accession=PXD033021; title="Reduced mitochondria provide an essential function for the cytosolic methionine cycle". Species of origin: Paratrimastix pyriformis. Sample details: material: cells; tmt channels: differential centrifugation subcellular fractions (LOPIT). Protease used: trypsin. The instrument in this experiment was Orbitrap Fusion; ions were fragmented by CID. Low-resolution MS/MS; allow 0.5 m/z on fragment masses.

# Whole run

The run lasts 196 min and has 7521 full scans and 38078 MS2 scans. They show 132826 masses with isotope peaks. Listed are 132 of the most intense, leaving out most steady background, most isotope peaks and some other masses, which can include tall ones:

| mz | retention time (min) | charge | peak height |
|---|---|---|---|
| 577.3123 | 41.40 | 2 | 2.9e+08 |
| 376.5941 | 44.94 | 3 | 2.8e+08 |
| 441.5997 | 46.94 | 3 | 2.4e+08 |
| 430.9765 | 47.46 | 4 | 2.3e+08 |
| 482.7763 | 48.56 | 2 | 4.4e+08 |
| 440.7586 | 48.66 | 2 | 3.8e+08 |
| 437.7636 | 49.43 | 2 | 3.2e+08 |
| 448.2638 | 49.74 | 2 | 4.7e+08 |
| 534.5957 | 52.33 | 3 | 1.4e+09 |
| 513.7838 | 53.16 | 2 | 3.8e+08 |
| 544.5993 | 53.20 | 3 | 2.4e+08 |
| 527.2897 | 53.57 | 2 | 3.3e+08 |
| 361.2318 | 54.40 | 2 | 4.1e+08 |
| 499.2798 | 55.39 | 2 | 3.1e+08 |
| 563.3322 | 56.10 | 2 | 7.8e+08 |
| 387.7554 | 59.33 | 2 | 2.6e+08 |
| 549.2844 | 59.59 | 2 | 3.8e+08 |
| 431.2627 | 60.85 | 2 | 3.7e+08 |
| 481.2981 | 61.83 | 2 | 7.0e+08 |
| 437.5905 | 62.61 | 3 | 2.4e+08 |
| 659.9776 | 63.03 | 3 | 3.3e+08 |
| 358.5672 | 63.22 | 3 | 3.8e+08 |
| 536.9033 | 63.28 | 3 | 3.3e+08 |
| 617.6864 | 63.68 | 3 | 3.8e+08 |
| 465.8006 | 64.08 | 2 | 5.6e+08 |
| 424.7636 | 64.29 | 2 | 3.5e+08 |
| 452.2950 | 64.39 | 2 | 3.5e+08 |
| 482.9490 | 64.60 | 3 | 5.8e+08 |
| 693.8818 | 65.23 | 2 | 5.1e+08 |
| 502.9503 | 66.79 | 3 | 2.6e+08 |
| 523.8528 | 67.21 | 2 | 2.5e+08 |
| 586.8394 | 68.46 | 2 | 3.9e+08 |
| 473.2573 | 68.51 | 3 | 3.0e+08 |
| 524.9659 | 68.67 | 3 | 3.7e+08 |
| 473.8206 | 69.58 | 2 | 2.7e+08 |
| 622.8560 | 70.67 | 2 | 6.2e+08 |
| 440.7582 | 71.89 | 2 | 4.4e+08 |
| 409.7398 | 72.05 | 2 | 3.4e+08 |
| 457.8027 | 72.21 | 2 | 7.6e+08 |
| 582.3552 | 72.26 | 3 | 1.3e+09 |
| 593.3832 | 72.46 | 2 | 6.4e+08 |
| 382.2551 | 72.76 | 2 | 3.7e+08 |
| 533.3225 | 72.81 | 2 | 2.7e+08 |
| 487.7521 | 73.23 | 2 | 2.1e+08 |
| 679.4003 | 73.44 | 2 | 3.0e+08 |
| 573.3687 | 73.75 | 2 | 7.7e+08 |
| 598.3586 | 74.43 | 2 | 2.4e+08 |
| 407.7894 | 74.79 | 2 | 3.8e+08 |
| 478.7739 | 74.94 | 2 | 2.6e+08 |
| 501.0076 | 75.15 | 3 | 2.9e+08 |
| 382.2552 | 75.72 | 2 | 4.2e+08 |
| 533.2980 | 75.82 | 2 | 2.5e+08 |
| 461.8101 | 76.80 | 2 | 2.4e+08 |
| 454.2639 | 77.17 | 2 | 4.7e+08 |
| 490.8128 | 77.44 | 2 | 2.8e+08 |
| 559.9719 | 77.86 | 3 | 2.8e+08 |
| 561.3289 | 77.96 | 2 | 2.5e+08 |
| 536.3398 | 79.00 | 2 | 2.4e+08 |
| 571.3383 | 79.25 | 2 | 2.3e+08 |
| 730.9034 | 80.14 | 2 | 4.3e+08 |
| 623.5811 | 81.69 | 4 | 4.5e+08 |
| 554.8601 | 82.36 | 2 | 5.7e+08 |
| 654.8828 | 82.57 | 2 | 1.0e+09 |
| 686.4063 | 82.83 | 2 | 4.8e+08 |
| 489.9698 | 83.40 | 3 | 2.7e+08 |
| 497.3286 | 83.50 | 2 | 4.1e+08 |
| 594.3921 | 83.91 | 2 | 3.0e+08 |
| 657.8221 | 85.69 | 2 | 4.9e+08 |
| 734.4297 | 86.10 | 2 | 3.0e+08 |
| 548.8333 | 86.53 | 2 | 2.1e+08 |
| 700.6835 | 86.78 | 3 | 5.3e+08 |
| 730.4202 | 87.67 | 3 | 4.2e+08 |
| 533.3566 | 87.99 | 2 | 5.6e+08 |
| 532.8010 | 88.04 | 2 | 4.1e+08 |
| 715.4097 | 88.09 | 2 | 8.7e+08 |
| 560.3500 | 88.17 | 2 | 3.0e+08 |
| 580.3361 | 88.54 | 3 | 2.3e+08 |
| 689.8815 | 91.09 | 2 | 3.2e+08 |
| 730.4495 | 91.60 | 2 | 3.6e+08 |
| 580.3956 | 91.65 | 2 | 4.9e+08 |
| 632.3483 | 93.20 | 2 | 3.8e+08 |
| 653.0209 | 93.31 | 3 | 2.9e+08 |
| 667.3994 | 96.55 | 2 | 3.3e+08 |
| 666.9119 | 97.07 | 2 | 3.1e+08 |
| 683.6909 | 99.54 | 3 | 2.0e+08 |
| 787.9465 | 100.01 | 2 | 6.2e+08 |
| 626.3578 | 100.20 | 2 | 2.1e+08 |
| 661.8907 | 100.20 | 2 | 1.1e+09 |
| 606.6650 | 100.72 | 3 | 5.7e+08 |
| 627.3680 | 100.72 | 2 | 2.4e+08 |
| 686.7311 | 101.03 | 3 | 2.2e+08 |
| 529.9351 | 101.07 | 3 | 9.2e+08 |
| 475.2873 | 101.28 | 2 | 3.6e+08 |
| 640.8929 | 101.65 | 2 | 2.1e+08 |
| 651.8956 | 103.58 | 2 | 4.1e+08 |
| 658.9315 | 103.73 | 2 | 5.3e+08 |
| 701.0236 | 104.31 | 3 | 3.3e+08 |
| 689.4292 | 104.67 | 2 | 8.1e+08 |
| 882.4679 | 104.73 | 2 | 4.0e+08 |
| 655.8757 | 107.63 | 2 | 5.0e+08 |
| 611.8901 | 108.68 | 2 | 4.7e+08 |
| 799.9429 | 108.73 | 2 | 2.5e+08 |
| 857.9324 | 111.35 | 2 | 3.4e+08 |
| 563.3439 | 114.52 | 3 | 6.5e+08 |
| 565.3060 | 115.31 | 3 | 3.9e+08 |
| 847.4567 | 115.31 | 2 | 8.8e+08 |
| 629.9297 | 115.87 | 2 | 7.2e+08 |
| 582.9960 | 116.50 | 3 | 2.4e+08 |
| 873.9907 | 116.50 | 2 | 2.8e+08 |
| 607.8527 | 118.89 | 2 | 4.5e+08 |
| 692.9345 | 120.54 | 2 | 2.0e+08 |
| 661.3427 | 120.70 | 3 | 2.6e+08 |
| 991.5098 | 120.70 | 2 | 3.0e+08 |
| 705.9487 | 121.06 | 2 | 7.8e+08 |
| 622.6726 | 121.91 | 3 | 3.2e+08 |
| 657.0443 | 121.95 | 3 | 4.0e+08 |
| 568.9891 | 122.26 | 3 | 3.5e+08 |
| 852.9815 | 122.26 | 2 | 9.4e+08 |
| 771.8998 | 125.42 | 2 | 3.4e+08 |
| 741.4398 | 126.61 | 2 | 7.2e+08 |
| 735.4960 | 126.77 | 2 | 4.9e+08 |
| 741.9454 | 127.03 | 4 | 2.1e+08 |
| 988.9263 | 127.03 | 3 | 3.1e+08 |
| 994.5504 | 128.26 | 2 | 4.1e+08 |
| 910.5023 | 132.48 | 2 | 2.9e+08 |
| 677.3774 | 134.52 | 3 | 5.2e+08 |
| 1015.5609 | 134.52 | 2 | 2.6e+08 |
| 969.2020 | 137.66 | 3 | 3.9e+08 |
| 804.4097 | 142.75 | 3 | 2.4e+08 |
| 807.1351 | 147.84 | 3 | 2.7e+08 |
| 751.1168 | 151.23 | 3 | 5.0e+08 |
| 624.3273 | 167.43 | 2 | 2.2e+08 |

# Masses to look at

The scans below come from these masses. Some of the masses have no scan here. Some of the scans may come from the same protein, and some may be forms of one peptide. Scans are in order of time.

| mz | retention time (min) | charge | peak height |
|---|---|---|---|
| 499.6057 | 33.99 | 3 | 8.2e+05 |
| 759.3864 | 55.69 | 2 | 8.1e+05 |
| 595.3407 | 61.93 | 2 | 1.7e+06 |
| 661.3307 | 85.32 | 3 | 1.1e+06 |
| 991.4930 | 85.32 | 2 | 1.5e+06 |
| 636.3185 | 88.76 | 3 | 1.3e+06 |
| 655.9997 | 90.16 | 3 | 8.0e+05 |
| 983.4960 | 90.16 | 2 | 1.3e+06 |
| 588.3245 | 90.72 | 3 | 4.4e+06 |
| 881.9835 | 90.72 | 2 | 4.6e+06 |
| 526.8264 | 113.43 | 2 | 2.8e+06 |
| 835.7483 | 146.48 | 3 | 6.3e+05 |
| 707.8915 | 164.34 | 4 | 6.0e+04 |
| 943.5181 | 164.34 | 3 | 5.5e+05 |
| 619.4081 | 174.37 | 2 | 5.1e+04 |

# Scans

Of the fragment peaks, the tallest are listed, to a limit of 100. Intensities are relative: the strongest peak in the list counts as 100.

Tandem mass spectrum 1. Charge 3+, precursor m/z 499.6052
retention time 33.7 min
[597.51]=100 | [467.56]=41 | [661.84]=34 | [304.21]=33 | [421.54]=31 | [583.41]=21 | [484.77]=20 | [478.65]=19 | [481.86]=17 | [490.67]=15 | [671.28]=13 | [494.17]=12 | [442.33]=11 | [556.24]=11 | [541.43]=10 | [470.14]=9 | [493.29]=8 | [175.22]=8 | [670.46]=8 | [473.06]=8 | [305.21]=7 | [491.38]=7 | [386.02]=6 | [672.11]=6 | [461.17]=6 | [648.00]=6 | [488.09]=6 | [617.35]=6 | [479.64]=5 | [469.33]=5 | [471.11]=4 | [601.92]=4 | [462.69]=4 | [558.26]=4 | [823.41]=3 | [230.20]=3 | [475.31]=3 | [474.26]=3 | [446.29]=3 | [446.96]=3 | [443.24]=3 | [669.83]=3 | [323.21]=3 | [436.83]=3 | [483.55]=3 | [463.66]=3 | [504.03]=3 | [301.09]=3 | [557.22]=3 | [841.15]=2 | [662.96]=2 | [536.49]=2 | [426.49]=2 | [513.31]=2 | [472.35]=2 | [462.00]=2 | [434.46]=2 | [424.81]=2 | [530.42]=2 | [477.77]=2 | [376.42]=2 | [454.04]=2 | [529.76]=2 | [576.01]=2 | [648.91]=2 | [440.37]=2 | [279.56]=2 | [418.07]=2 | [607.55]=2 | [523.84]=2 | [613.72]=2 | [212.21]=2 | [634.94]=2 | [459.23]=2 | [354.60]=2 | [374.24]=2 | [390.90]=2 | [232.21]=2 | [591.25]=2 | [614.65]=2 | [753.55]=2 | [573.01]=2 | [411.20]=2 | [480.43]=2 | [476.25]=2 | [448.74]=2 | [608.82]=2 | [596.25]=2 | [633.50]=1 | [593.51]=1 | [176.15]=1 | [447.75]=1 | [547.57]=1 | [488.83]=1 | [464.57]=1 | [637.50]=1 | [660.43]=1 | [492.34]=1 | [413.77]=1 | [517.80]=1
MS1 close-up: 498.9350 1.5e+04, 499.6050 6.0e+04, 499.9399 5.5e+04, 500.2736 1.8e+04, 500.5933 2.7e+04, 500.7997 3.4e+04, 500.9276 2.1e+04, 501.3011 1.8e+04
Marked peaks: 175.22 [y1], 304.21 [y2], 617.35 [y5], 421.54 [y7(2+)], 470.14 [y8(2+)], 558.26 [b3], 484.77 [b7(2+)], 597.51 [b9(2+)], 661.84 [b10(2+)], 541.43 [b3-NH3]
Call: (tmt)-ATRPPQSPEER
P(correct): 0.45
Alternative assignments: something else, probability 0.55
From: Protein kinase domain-containing protein (PAPYR_10027, A0ABQ8U6Y4), if the peptide is right

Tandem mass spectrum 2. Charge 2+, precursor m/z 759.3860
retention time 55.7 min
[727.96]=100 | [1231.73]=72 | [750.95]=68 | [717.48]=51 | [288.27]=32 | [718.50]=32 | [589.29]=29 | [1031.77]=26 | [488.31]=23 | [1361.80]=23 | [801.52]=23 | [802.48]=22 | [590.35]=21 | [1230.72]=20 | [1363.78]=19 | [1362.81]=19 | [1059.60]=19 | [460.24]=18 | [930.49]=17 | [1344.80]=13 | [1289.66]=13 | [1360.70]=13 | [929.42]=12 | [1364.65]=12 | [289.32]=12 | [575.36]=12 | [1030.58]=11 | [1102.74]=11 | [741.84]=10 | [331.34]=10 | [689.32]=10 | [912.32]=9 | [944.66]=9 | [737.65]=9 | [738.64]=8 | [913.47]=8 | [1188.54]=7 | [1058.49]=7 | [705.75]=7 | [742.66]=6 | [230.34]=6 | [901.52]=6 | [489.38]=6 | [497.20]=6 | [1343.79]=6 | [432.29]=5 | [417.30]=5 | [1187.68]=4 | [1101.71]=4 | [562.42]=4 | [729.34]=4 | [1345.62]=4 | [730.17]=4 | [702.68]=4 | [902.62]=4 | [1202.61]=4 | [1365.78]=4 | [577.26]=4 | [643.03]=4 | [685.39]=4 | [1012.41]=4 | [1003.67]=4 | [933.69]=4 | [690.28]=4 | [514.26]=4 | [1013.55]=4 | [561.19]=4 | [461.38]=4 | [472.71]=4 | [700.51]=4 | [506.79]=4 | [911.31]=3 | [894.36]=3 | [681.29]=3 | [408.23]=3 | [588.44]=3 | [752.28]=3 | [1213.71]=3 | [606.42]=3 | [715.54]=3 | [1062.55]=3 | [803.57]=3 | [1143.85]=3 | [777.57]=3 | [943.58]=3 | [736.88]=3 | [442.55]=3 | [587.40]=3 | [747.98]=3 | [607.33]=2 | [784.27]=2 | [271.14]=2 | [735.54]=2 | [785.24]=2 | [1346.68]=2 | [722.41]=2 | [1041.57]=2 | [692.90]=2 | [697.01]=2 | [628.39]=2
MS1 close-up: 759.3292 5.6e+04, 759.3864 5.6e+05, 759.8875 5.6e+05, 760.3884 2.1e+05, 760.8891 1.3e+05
Marked peaks: 288.27 [y2], 417.30 [y3], 488.31 [y4], 801.52 [y7], 929.42 [y8], 1058.49 [y9], 1187.68 [y10], 331.34 [b1], 460.24 [b2], 589.29 [b3], 717.48 [b4], 901.52 [b6], 1030.58 [b7], 1101.71 [b8], 1230.72 [b9], 1343.79 [b10], 271.14 [y2-NH3], 1041.57 [y9-NH3], 700.51 [b4-NH3], 1213.71 [b9-NH3], 432.29 [a2], 689.32 [a4], 461.38 [b2 iso1], 489.38 [y4 iso1], 902.62 [b6 iso1]
Call: (tmt)-TEEQPSEAELR
P(correct): 0.99
From: Protein kinase domain-containing protein (PAPYR_10027, A0ABQ8U6Y4)

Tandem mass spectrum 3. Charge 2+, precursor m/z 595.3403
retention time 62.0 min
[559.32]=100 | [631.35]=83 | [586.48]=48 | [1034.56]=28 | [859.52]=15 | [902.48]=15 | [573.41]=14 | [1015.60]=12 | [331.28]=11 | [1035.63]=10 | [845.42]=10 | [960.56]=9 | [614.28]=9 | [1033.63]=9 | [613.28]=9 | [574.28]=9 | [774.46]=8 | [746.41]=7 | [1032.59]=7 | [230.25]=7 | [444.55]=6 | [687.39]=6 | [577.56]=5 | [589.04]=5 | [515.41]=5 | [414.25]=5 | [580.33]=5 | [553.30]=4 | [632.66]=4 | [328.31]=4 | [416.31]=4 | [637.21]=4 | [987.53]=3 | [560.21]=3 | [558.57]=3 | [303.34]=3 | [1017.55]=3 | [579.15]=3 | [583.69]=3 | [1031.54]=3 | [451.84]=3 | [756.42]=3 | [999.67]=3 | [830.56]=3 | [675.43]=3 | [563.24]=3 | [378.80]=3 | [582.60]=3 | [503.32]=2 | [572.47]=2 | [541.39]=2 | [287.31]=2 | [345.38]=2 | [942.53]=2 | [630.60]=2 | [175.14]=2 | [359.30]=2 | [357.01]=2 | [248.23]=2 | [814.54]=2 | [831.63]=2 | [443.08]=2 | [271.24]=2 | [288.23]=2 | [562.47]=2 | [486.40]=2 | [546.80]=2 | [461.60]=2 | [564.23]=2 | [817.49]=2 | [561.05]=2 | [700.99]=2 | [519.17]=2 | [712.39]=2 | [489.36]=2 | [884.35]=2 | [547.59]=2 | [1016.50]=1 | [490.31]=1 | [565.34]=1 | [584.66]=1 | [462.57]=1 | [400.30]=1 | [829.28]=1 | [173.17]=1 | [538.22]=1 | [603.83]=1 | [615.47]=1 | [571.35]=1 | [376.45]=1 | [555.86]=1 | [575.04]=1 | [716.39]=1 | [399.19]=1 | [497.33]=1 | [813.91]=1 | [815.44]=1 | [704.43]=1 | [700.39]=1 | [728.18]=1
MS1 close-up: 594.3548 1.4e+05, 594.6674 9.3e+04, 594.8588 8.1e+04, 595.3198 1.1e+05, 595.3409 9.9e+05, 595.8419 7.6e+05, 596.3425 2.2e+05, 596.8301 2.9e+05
Marked peaks: 175.14 [y1], 345.38 [y3], 503.32 [y5], 631.35 [y6], 859.52 [y8], 331.28 [b1], 559.32 [b3], 687.39 [b4], 774.46 [b5], 845.42 [b6], 902.48 [b7], 1015.60 [b8], 328.31 [y3-NH3], 613.28 [y6-H2O], 614.28 [y6-NH3], 541.39 [b3-H2O], 756.42 [b5-H2O], 303.34 [a1], 586.48 [parent-H2O(2+)], 560.21 [b3 iso1], 615.47 [y6-NH3 iso1], 1016.50 [b8 iso1]
Call: (tmt)-TLDQSAGLR
P(correct): 0.99
From: DDB1-CUL4 associated factor (PAPYR_8377, A0ABQ8UG83)

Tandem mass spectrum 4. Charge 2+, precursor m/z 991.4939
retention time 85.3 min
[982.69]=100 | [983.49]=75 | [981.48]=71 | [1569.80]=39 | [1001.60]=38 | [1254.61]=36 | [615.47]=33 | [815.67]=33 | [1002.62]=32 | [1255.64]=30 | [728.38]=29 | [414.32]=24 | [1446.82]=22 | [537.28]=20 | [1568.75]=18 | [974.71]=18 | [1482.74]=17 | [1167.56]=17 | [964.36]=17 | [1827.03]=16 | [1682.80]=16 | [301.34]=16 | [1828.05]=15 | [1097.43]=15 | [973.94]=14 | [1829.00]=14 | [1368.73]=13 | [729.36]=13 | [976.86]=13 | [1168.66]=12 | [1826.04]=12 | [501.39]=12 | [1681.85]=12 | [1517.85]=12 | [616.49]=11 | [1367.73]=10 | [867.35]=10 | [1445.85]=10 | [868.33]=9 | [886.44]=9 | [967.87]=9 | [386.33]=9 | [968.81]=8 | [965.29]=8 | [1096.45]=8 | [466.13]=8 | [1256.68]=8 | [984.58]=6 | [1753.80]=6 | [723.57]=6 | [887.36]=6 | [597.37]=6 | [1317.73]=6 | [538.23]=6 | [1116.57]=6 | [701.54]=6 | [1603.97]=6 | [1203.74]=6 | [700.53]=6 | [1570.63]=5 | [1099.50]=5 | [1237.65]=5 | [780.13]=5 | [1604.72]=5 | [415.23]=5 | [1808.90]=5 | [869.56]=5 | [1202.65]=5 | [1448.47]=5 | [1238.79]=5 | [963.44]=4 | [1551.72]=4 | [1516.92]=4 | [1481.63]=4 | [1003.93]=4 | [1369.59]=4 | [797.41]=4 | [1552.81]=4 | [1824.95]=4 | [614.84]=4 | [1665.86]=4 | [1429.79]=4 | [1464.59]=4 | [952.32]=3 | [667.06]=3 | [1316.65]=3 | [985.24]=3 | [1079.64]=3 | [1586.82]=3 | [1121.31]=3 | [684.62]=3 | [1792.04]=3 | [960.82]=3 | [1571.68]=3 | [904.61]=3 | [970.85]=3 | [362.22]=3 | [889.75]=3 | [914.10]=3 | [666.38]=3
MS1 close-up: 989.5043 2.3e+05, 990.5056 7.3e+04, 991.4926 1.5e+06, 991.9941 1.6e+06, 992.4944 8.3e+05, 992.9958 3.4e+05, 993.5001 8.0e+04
Marked peaks: 537.28 [y5], 666.38 [y6], 867.35 [y8], 981.48 [y9], 1096.45 [y10], 1167.56 [y11], 1254.61 [y12], 1367.73 [y13], 1481.63 [y14], 1568.75 [y15], 1681.85 [y16], 301.34 [b1], 414.32 [b2], 501.39 [b3], 615.47 [b4], 728.38 [b5], 815.67 [b6], 886.44 [b7], 1001.60 [b8], 1202.65 [b10], 1316.65 [b11], 1445.85 [b12], 1516.92 [b13], 1603.97 [b14], 362.22 [y3-NH3], 963.44 [y9-H2O], 1237.65 [y12-NH3], 1464.59 [y14-NH3], 1551.72 [y15-NH3], 597.37 [b4-H2O], 1586.82 [b14-NH3], 386.33 [a2], 700.53 [a5], 982.69 [parent-H2O(2+)], 415.23 [b2 iso1], 538.23 [y5 iso1], 616.49 [b4 iso1], 729.36 [b5 iso1], 887.36 [b7 iso1], 1168.66 [y11 iso1], 1238.79 [y12-NH3 iso1], 1255.64 [y12 iso1], 1552.81 [y15-NH3 iso1]
Call: (tmt)-AISNLSADNSNEASFGR
P(correct): 0.99
From: Protein kinase domain-containing protein (PAPYR_10027, A0ABQ8U6Y4)

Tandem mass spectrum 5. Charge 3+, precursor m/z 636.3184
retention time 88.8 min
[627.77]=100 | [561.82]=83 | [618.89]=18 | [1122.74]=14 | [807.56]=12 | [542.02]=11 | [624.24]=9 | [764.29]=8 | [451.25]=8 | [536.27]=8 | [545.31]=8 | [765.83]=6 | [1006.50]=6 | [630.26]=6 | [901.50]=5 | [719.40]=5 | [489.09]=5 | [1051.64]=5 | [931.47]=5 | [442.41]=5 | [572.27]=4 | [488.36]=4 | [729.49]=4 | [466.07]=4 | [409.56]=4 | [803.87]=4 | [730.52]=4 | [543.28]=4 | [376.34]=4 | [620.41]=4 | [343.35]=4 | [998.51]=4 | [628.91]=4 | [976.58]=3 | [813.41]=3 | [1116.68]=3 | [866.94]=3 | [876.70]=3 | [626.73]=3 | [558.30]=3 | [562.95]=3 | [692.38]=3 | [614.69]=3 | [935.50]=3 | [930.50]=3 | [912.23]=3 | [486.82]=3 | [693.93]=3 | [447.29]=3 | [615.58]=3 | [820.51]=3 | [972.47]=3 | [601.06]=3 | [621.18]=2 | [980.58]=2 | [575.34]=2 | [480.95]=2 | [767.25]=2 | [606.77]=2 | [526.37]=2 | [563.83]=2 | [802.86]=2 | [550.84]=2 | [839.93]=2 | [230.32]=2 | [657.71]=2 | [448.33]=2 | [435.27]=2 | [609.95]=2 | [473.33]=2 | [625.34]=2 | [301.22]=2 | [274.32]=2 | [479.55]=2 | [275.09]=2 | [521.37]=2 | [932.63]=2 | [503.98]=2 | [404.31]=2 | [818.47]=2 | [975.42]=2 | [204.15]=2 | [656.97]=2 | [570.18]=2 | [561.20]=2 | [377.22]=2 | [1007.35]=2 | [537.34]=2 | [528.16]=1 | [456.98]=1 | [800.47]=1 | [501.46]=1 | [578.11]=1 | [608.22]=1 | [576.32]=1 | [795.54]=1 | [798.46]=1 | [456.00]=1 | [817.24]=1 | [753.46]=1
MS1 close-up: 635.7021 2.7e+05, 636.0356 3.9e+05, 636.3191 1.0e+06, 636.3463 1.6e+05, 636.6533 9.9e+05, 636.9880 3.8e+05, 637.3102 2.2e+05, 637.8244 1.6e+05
Marked peaks: 764.29 [y6], 901.50 [y7], 451.25 [y7(2+)], 972.47 [y8], 486.82 [y8(2+)], 550.84 [y9(2+)], 803.87 [y13(2+)], 536.27 [y13(3+)], 545.31 [b3], 692.38 [b4], 807.56 [b5], 935.50 [b6], 1006.50 [b7], 693.93 [b10(2+)], 866.94 [b13(2+)], 542.02 [y9-H2O(2+)], 627.77 [b9-H2O(2+)], 1007.35 [b7 iso1]
Call: (tmt)-APFFDQAHENFAQR
P(correct): 0.99
From: DDB1-CUL4 associated factor (PAPYR_8377, A0ABQ8UG83)

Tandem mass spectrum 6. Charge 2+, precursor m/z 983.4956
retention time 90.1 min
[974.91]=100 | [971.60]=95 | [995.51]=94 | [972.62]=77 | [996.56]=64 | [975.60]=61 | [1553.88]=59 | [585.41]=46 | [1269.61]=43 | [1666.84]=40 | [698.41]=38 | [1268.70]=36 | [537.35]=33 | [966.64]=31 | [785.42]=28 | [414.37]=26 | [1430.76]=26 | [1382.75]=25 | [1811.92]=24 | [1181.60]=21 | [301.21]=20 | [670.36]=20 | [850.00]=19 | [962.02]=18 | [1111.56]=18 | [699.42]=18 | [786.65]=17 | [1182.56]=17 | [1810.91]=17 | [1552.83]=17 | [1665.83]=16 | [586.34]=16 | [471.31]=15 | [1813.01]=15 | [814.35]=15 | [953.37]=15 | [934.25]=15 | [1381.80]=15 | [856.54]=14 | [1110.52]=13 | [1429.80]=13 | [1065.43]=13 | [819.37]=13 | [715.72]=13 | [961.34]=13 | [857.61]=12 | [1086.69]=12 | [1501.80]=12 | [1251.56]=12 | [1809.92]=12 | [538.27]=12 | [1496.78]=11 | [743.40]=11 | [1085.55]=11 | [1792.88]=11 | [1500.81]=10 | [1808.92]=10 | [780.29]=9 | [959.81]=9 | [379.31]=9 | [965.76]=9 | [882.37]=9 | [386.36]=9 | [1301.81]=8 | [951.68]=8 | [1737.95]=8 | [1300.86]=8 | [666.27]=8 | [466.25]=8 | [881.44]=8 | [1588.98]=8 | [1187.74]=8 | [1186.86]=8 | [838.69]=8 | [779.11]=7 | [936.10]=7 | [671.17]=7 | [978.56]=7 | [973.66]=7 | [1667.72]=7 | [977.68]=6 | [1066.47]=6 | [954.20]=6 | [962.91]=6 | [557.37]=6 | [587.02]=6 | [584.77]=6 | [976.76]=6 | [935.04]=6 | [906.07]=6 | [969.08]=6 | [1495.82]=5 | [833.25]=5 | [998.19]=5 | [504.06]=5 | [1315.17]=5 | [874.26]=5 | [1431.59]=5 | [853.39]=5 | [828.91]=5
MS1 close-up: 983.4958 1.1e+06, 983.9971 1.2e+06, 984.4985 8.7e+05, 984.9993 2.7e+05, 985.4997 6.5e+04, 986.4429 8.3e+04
Marked peaks: 379.31 [y3], 466.25 [y4], 537.35 [y5], 666.27 [y6], 780.29 [y7], 881.44 [y8], 995.51 [y9], 1110.52 [y10], 1181.60 [y11], 1268.70 [y12], 1381.80 [y13], 1495.82 [y14], 1552.83 [y15], 1665.83 [y16], 301.21 [b1], 414.37 [b2], 471.31 [b3], 585.41 [b4], 698.41 [b5], 785.42 [b6], 856.54 [b7], 971.60 [b8], 1085.55 [b9], 1186.86 [b10], 1300.86 [b11], 1429.80 [b12], 1500.81 [b13], 978.56 [y9-NH3], 1251.56 [y12-NH3], 838.69 [b7-H2O], 386.36 [a2], 557.37 [a4], 974.91 [parent-H2O(2+)], 538.27 [y5 iso1], 586.34 [b4 iso1], 699.42 [b5 iso1], 996.56 [y9 iso1], 1182.56 [y11 iso1], 1301.81 [b11 iso1]
Call: (tmt)-AIGNLSADNTNEASFGR
P(correct): 0.99
From: Protein kinase domain-containing protein (PAPYR_10027, A0ABQ8U6Y4)

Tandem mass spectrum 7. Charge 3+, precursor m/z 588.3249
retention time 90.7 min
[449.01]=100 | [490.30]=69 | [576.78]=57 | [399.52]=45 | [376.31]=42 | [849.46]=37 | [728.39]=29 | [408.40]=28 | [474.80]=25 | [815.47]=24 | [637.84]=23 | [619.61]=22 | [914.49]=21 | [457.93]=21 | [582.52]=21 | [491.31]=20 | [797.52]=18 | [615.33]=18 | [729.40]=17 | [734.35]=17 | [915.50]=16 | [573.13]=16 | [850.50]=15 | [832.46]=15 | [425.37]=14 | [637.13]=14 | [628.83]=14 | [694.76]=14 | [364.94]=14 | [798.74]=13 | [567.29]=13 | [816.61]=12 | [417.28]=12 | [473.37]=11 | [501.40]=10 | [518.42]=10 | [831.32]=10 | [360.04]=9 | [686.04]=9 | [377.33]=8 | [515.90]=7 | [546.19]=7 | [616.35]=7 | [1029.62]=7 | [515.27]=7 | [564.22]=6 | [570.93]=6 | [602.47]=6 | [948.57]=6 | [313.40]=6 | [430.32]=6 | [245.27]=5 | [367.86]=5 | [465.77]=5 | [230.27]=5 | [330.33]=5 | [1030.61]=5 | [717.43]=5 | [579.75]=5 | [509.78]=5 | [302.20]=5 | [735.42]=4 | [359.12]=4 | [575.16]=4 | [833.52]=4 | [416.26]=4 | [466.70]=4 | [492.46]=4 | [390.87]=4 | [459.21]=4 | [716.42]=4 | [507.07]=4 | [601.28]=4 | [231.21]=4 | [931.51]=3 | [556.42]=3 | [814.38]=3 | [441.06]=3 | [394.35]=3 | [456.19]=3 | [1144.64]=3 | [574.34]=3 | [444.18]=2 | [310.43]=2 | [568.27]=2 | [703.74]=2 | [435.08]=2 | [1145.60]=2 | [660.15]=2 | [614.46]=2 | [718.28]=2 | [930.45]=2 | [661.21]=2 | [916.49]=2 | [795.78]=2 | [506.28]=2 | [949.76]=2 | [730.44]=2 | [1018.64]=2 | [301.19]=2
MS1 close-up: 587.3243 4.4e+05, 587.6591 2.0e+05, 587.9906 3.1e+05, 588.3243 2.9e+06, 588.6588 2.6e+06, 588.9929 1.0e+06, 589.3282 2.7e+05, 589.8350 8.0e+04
Marked peaks: 376.31 [y1], 490.30 [y2], 734.35 [y4], 849.46 [y5], 425.37 [y5(2+)], 948.57 [y6], 474.80 [y6(2+)], 518.42 [y7(2+)], 430.32 [b2], 501.40 [b3], 615.33 [b4], 728.39 [b5], 815.47 [b6], 408.40 [b6(2+)], 914.49 [b7], 457.93 [b7(2+)], 1029.62 [b8], 515.27 [b8(2+)], 1144.64 [b9], 573.13 [b9(2+)], 694.76 [b11(2+)], 831.32 [y5-H2O], 832.46 [y5-NH3], 399.52 [b6-H2O(2+)], 449.01 [b7-H2O(2+)], 473.37 [a3 or y2-NH3], 582.52 [parent-H2O(3+)], 377.33 [y1 iso1], 491.31 [y2 iso1], 616.35 [b4 iso1], 729.40 [b5 iso1], 735.42 [y4 iso1], 816.61 [b6 iso1], 833.52 [y5-NH3 iso1], 850.50 [y5 iso1], 949.76 [y6 iso1], 1030.61 [b8 iso1], 1145.60 [b9 iso1]
Call: (tmt)-SIANLSVDDENK(tmt)
P(correct): 0.99
From: Protein kinase domain-containing protein (PAPYR_10027, A0ABQ8U6Y4)

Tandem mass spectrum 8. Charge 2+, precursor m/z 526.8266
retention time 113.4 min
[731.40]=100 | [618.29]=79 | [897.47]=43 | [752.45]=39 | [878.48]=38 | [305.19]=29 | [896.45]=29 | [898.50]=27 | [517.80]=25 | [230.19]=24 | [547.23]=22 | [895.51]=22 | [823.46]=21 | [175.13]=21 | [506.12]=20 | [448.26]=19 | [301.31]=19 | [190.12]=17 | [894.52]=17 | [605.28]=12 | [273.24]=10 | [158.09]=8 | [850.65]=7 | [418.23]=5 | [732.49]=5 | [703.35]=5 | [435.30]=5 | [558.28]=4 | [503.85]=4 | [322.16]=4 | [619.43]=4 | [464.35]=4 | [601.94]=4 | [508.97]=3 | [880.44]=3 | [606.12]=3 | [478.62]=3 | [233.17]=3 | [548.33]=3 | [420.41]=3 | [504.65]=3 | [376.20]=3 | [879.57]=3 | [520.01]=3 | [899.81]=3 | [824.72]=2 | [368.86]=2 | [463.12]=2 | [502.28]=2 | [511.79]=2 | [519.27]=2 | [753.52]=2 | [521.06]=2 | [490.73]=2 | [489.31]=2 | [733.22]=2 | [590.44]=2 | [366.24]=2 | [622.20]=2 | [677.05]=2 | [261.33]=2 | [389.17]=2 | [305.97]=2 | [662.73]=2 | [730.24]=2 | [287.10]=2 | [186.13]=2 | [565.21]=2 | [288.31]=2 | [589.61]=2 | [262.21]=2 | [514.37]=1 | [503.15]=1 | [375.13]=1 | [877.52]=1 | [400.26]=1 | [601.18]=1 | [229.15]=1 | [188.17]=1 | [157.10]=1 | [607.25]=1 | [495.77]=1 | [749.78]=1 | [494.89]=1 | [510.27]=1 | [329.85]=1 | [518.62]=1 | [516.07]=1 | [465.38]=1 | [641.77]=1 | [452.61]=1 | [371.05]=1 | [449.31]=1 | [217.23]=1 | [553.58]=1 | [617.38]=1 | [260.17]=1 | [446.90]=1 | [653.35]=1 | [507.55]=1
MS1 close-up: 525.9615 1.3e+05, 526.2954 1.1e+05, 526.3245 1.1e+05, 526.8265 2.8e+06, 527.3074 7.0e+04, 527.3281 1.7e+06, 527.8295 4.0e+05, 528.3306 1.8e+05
Marked peaks: 175.13 [y1], 322.16 [y2], 435.30 [y3], 506.12 [y4], 605.28 [y5], 752.45 [y6], 301.31 [b1], 448.26 [b2], 547.23 [b3], 618.29 [b4], 731.40 [b5], 878.48 [b6], 158.09 [y1-NH3], 305.19 [y2-NH3], 418.23 [y3-NH3], 273.24 [a1], 519.27 [a3], 517.80 [parent-H2O(2+)], 449.31 [b2 iso1], 548.33 [b3 iso1], 606.12 [y5 iso1], 619.43 [b4 iso1], 732.49 [b5 iso1], 753.52 [y6 iso1], 879.57 [b6 iso1]
Call: (tmt)-AFVAIFR
P(correct): 0.99
From: Protein kinase domain-containing protein (PAPYR_10027, A0ABQ8U6Y4)

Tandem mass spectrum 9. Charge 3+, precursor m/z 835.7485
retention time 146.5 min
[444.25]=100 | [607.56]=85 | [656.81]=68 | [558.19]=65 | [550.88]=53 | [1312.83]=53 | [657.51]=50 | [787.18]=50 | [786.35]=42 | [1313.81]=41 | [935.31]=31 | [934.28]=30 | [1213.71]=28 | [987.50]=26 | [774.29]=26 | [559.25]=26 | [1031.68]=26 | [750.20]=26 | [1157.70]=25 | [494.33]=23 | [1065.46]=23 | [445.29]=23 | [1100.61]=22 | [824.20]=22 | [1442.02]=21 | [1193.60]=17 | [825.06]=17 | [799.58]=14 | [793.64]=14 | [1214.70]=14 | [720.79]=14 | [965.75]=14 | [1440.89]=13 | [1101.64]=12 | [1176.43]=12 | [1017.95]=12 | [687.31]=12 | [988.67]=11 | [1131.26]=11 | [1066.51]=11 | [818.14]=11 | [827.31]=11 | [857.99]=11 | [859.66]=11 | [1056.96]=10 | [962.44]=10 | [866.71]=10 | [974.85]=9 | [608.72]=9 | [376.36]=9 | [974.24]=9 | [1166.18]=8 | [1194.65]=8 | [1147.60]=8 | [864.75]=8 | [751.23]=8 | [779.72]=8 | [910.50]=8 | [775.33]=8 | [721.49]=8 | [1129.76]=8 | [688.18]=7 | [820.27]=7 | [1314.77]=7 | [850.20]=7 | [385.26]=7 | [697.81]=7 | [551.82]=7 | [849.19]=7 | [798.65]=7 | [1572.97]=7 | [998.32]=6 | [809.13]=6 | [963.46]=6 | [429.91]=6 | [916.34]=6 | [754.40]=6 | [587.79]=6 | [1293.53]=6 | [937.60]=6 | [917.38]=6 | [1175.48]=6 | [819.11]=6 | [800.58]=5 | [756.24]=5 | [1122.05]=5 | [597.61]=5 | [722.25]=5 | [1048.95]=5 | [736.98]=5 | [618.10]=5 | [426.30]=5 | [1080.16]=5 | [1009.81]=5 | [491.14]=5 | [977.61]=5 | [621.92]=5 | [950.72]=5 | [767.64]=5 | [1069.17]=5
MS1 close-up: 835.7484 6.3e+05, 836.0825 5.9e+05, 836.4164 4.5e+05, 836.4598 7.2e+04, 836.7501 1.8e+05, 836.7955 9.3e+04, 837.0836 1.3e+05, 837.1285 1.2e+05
Marked peaks: 444.25 [y4], 558.19 [y5], 687.31 [y6], 774.29 [y7], 934.28 [y8], 1065.46 [y9], 1193.60 [y10], 824.20 [y14(2+)], 1017.95 [y18(2+)], 987.50 [b9], 1100.61 [b10], 550.88 [b10(2+)], 1213.71 [b11], 607.56 [b11(2+)], 1312.83 [b12], 656.81 [b12(2+)], 1440.89 [b13], 720.79 [b13(2+)], 786.35 [b14(2+)], 866.71 [b15(2+)], 974.85 [b17(2+)], 1031.68 [b18(2+)], 1080.16 [b19(2+)], 1166.18 [b21(2+)], 426.30 [y4-H2O], 1175.48 [y10-H2O], 1176.43 [y10-NH3], 965.75 [b17-H2O(2+)], 445.29 [y4 iso1], 559.25 [y5 iso1], 775.33 [y7 iso1], 988.67 [b9 iso1], 1066.51 [y9 iso1], 1101.64 [b10 iso1], 1194.65 [y10 iso1], 1214.70 [b11 iso1], 1313.81 [b12 iso1]
Call: (tmt)-GAGGDSLAELLVQMC(cam)SENPTAR
P(correct): 0.99
From: Protein kinase domain-containing protein (PAPYR_10027, A0ABQ8U6Y4)

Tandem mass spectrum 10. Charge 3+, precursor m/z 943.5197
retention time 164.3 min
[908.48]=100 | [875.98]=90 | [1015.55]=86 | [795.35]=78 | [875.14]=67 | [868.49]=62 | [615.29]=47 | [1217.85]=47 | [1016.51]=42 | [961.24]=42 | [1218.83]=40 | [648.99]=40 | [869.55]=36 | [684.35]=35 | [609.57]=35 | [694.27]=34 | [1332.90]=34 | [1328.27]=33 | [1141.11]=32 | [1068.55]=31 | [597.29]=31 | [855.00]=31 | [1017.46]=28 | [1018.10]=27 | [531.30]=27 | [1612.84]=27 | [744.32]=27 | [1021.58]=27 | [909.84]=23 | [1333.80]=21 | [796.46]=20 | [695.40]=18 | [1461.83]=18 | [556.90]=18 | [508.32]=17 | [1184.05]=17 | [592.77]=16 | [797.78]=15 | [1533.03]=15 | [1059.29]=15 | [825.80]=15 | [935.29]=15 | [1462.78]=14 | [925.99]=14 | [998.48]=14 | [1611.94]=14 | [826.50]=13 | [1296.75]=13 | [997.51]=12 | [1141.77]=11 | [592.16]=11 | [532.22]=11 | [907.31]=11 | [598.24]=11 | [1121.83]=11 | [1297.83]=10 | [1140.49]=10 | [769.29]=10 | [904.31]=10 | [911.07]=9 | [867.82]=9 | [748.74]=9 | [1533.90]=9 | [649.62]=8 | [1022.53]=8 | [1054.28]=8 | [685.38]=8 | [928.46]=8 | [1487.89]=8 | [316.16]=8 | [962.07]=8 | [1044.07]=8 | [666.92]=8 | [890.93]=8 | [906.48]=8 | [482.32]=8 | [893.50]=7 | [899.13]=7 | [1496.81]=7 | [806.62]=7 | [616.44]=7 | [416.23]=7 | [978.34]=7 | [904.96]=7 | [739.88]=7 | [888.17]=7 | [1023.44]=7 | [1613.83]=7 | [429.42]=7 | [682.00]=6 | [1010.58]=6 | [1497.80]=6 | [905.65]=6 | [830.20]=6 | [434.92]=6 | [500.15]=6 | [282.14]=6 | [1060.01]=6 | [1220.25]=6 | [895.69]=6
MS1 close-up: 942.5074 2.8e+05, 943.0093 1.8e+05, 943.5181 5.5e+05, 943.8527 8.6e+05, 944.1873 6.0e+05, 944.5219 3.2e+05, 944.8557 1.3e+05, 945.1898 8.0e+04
Marked peaks: 416.23 [y3], 531.30 [y4], 694.27 [y5], 795.35 [y6], 908.48 [y7], 1021.58 [y8], 1217.85 [y10], 609.57 [y10(2+)], 666.92 [y11(2+)], 1461.83 [y12], 615.29 [b5], 769.29 [b7], 868.49 [b8], 1015.55 [b9], 508.32 [b9(2+)], 556.90 [b10(2+)], 1296.75 [b12], 648.99 [b12(2+)], 684.35 [b13(2+)], 1496.81 [b14], 1611.94 [b15], 806.62 [b15(2+)], 855.00 [b16(2+)], 904.96 [b17(2+)], 961.24 [b18(2+)], 1068.55 [b20(2+)], 597.29 [b5-H2O], 997.51 [b9-H2O], 739.88 [b14-H2O(2+)], 895.69 [b17-H2O(2+)], 429.42 [a3], 1059.29 [y19(2+) or b20-H2O(2+)], 532.22 [y4 iso1], 598.24 [b5-H2O iso1], 616.44 [b5 iso1], 695.40 [y5 iso1], 796.46 [y6 iso1], 869.55 [b8 iso1], 1016.51 [b9 iso1], 1022.53 [y8 iso1], 1218.83 [y10 iso1], 1297.83 [b12 iso1], 1462.78 [y12 iso1], 1497.80 [b14 iso1]
Call: (tmt)-VAGGTPGVFPALAEDPVILTYDQLR
P(correct): 0.99
From: DDB1-CUL4 associated factor (PAPYR_8377, A0ABQ8UG83)

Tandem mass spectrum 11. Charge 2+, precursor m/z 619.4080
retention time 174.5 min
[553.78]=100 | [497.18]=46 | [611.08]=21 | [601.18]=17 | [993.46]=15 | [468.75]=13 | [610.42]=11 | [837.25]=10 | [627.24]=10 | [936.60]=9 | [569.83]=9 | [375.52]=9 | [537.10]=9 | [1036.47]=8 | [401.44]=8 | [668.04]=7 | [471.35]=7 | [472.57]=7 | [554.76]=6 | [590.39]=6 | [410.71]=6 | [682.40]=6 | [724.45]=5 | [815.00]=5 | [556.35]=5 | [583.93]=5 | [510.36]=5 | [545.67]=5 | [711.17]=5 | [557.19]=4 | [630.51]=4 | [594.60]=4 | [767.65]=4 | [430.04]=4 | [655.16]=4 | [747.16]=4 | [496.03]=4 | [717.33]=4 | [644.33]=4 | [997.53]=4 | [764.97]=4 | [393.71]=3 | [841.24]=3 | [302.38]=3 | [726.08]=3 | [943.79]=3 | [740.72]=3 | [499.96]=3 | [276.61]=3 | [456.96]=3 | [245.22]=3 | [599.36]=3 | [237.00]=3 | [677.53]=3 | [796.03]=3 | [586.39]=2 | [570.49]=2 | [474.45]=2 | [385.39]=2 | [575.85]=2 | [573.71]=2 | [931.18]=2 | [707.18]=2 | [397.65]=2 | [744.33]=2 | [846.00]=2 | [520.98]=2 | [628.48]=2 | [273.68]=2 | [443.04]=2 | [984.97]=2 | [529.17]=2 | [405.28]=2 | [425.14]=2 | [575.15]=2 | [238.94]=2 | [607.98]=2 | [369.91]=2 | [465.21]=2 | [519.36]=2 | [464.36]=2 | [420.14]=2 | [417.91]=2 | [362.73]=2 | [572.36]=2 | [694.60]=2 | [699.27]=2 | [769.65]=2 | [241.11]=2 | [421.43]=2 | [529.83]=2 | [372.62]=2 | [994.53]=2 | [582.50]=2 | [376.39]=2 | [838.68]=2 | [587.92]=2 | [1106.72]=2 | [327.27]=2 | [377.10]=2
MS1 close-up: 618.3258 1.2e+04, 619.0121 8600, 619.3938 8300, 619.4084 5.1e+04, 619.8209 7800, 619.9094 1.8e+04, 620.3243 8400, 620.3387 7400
Marked peaks: 245.22 [y2], 682.40 [y7], 556.35 [b4], 627.24 [b5], 724.45 [b6], 837.25 [b7], 936.60 [b8], 993.46 [b9], 610.42 [parent-H2O(2+)], 994.53 [b9 iso1]
Call: (tmt)-AGVVAPLVGLL
P(correct): 0.75
Alternative assignments: (tmt)-AGVVAPIVGLL, probability 0.10; (tmt)-AGVVAPLVGLI, probability 0.10
From: a variant or close relative of Protein kinase domain-containing protein (PAPYR_10027, A0ABQ8U6Y4)

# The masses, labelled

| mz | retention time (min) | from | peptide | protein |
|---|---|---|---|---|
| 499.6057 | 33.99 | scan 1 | (tmt)-ATRPPQSPEER (only a guess) | Protein kinase domain-containing protein (A0ABQ8U6Y4), if the peptide is right |
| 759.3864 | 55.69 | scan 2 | (tmt)-TEEQPSEAELR | Protein kinase domain-containing protein (A0ABQ8U6Y4) |
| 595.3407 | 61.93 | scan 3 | (tmt)-TLDQSAGLR | DDB1-CUL4 associated factor (A0ABQ8UG83) |
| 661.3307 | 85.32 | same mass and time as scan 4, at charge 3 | (tmt)-AISNLSADNSNEASFGR | Protein kinase domain-containing protein (A0ABQ8U6Y4) |
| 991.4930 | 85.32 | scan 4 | (tmt)-AISNLSADNSNEASFGR | Protein kinase domain-containing protein (A0ABQ8U6Y4) |
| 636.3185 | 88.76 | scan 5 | (tmt)-APFFDQAHENFAQR | DDB1-CUL4 associated factor (A0ABQ8UG83) |
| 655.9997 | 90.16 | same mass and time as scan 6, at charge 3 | (tmt)-AIGNLSADNTNEASFGR | Protein kinase domain-containing protein (A0ABQ8U6Y4) |
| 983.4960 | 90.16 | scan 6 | (tmt)-AIGNLSADNTNEASFGR | Protein kinase domain-containing protein (A0ABQ8U6Y4) |
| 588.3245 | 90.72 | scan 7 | (tmt)-SIANLSVDDENK(tmt) | Protein kinase domain-containing protein (A0ABQ8U6Y4) |
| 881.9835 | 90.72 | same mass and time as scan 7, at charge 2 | (tmt)-SIANLSVDDENK(tmt) | Protein kinase domain-containing protein (A0ABQ8U6Y4) |
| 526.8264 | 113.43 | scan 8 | (tmt)-AFVAIFR | Protein kinase domain-containing protein (A0ABQ8U6Y4) |
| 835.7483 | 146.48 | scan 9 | (tmt)-GAGGDSLAELLVQMC(cam)SENPTAR | Protein kinase domain-containing protein (A0ABQ8U6Y4) |
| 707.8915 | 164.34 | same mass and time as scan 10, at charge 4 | (tmt)-VAGGTPGVFPALAEDPVILTYDQLR | DDB1-CUL4 associated factor (A0ABQ8UG83) |
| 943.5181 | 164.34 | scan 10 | (tmt)-VAGGTPGVFPALAEDPVILTYDQLR | DDB1-CUL4 associated factor (A0ABQ8UG83) |
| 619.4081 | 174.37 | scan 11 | (tmt)-AGVVAPLVGLL (I or L uncertain) | a variant or close relative of Protein kinase domain-containing protein (A0ABQ8U6Y4) |

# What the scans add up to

- Scans 2, 4, 6, 7, 8, 9 and 11: 7 peptides of Protein kinase domain-containing protein (PAPYR_10027, A0ABQ8U6Y4) or of its close relatives. Scan 1 may belong here too.
- Scans 3, 5 and 10: 3 peptides of DDB1-CUL4 associated factor (PAPYR_8377, A0ABQ8UG83). These scans cover residues 203-225 and 394-418 of its 1231 residues.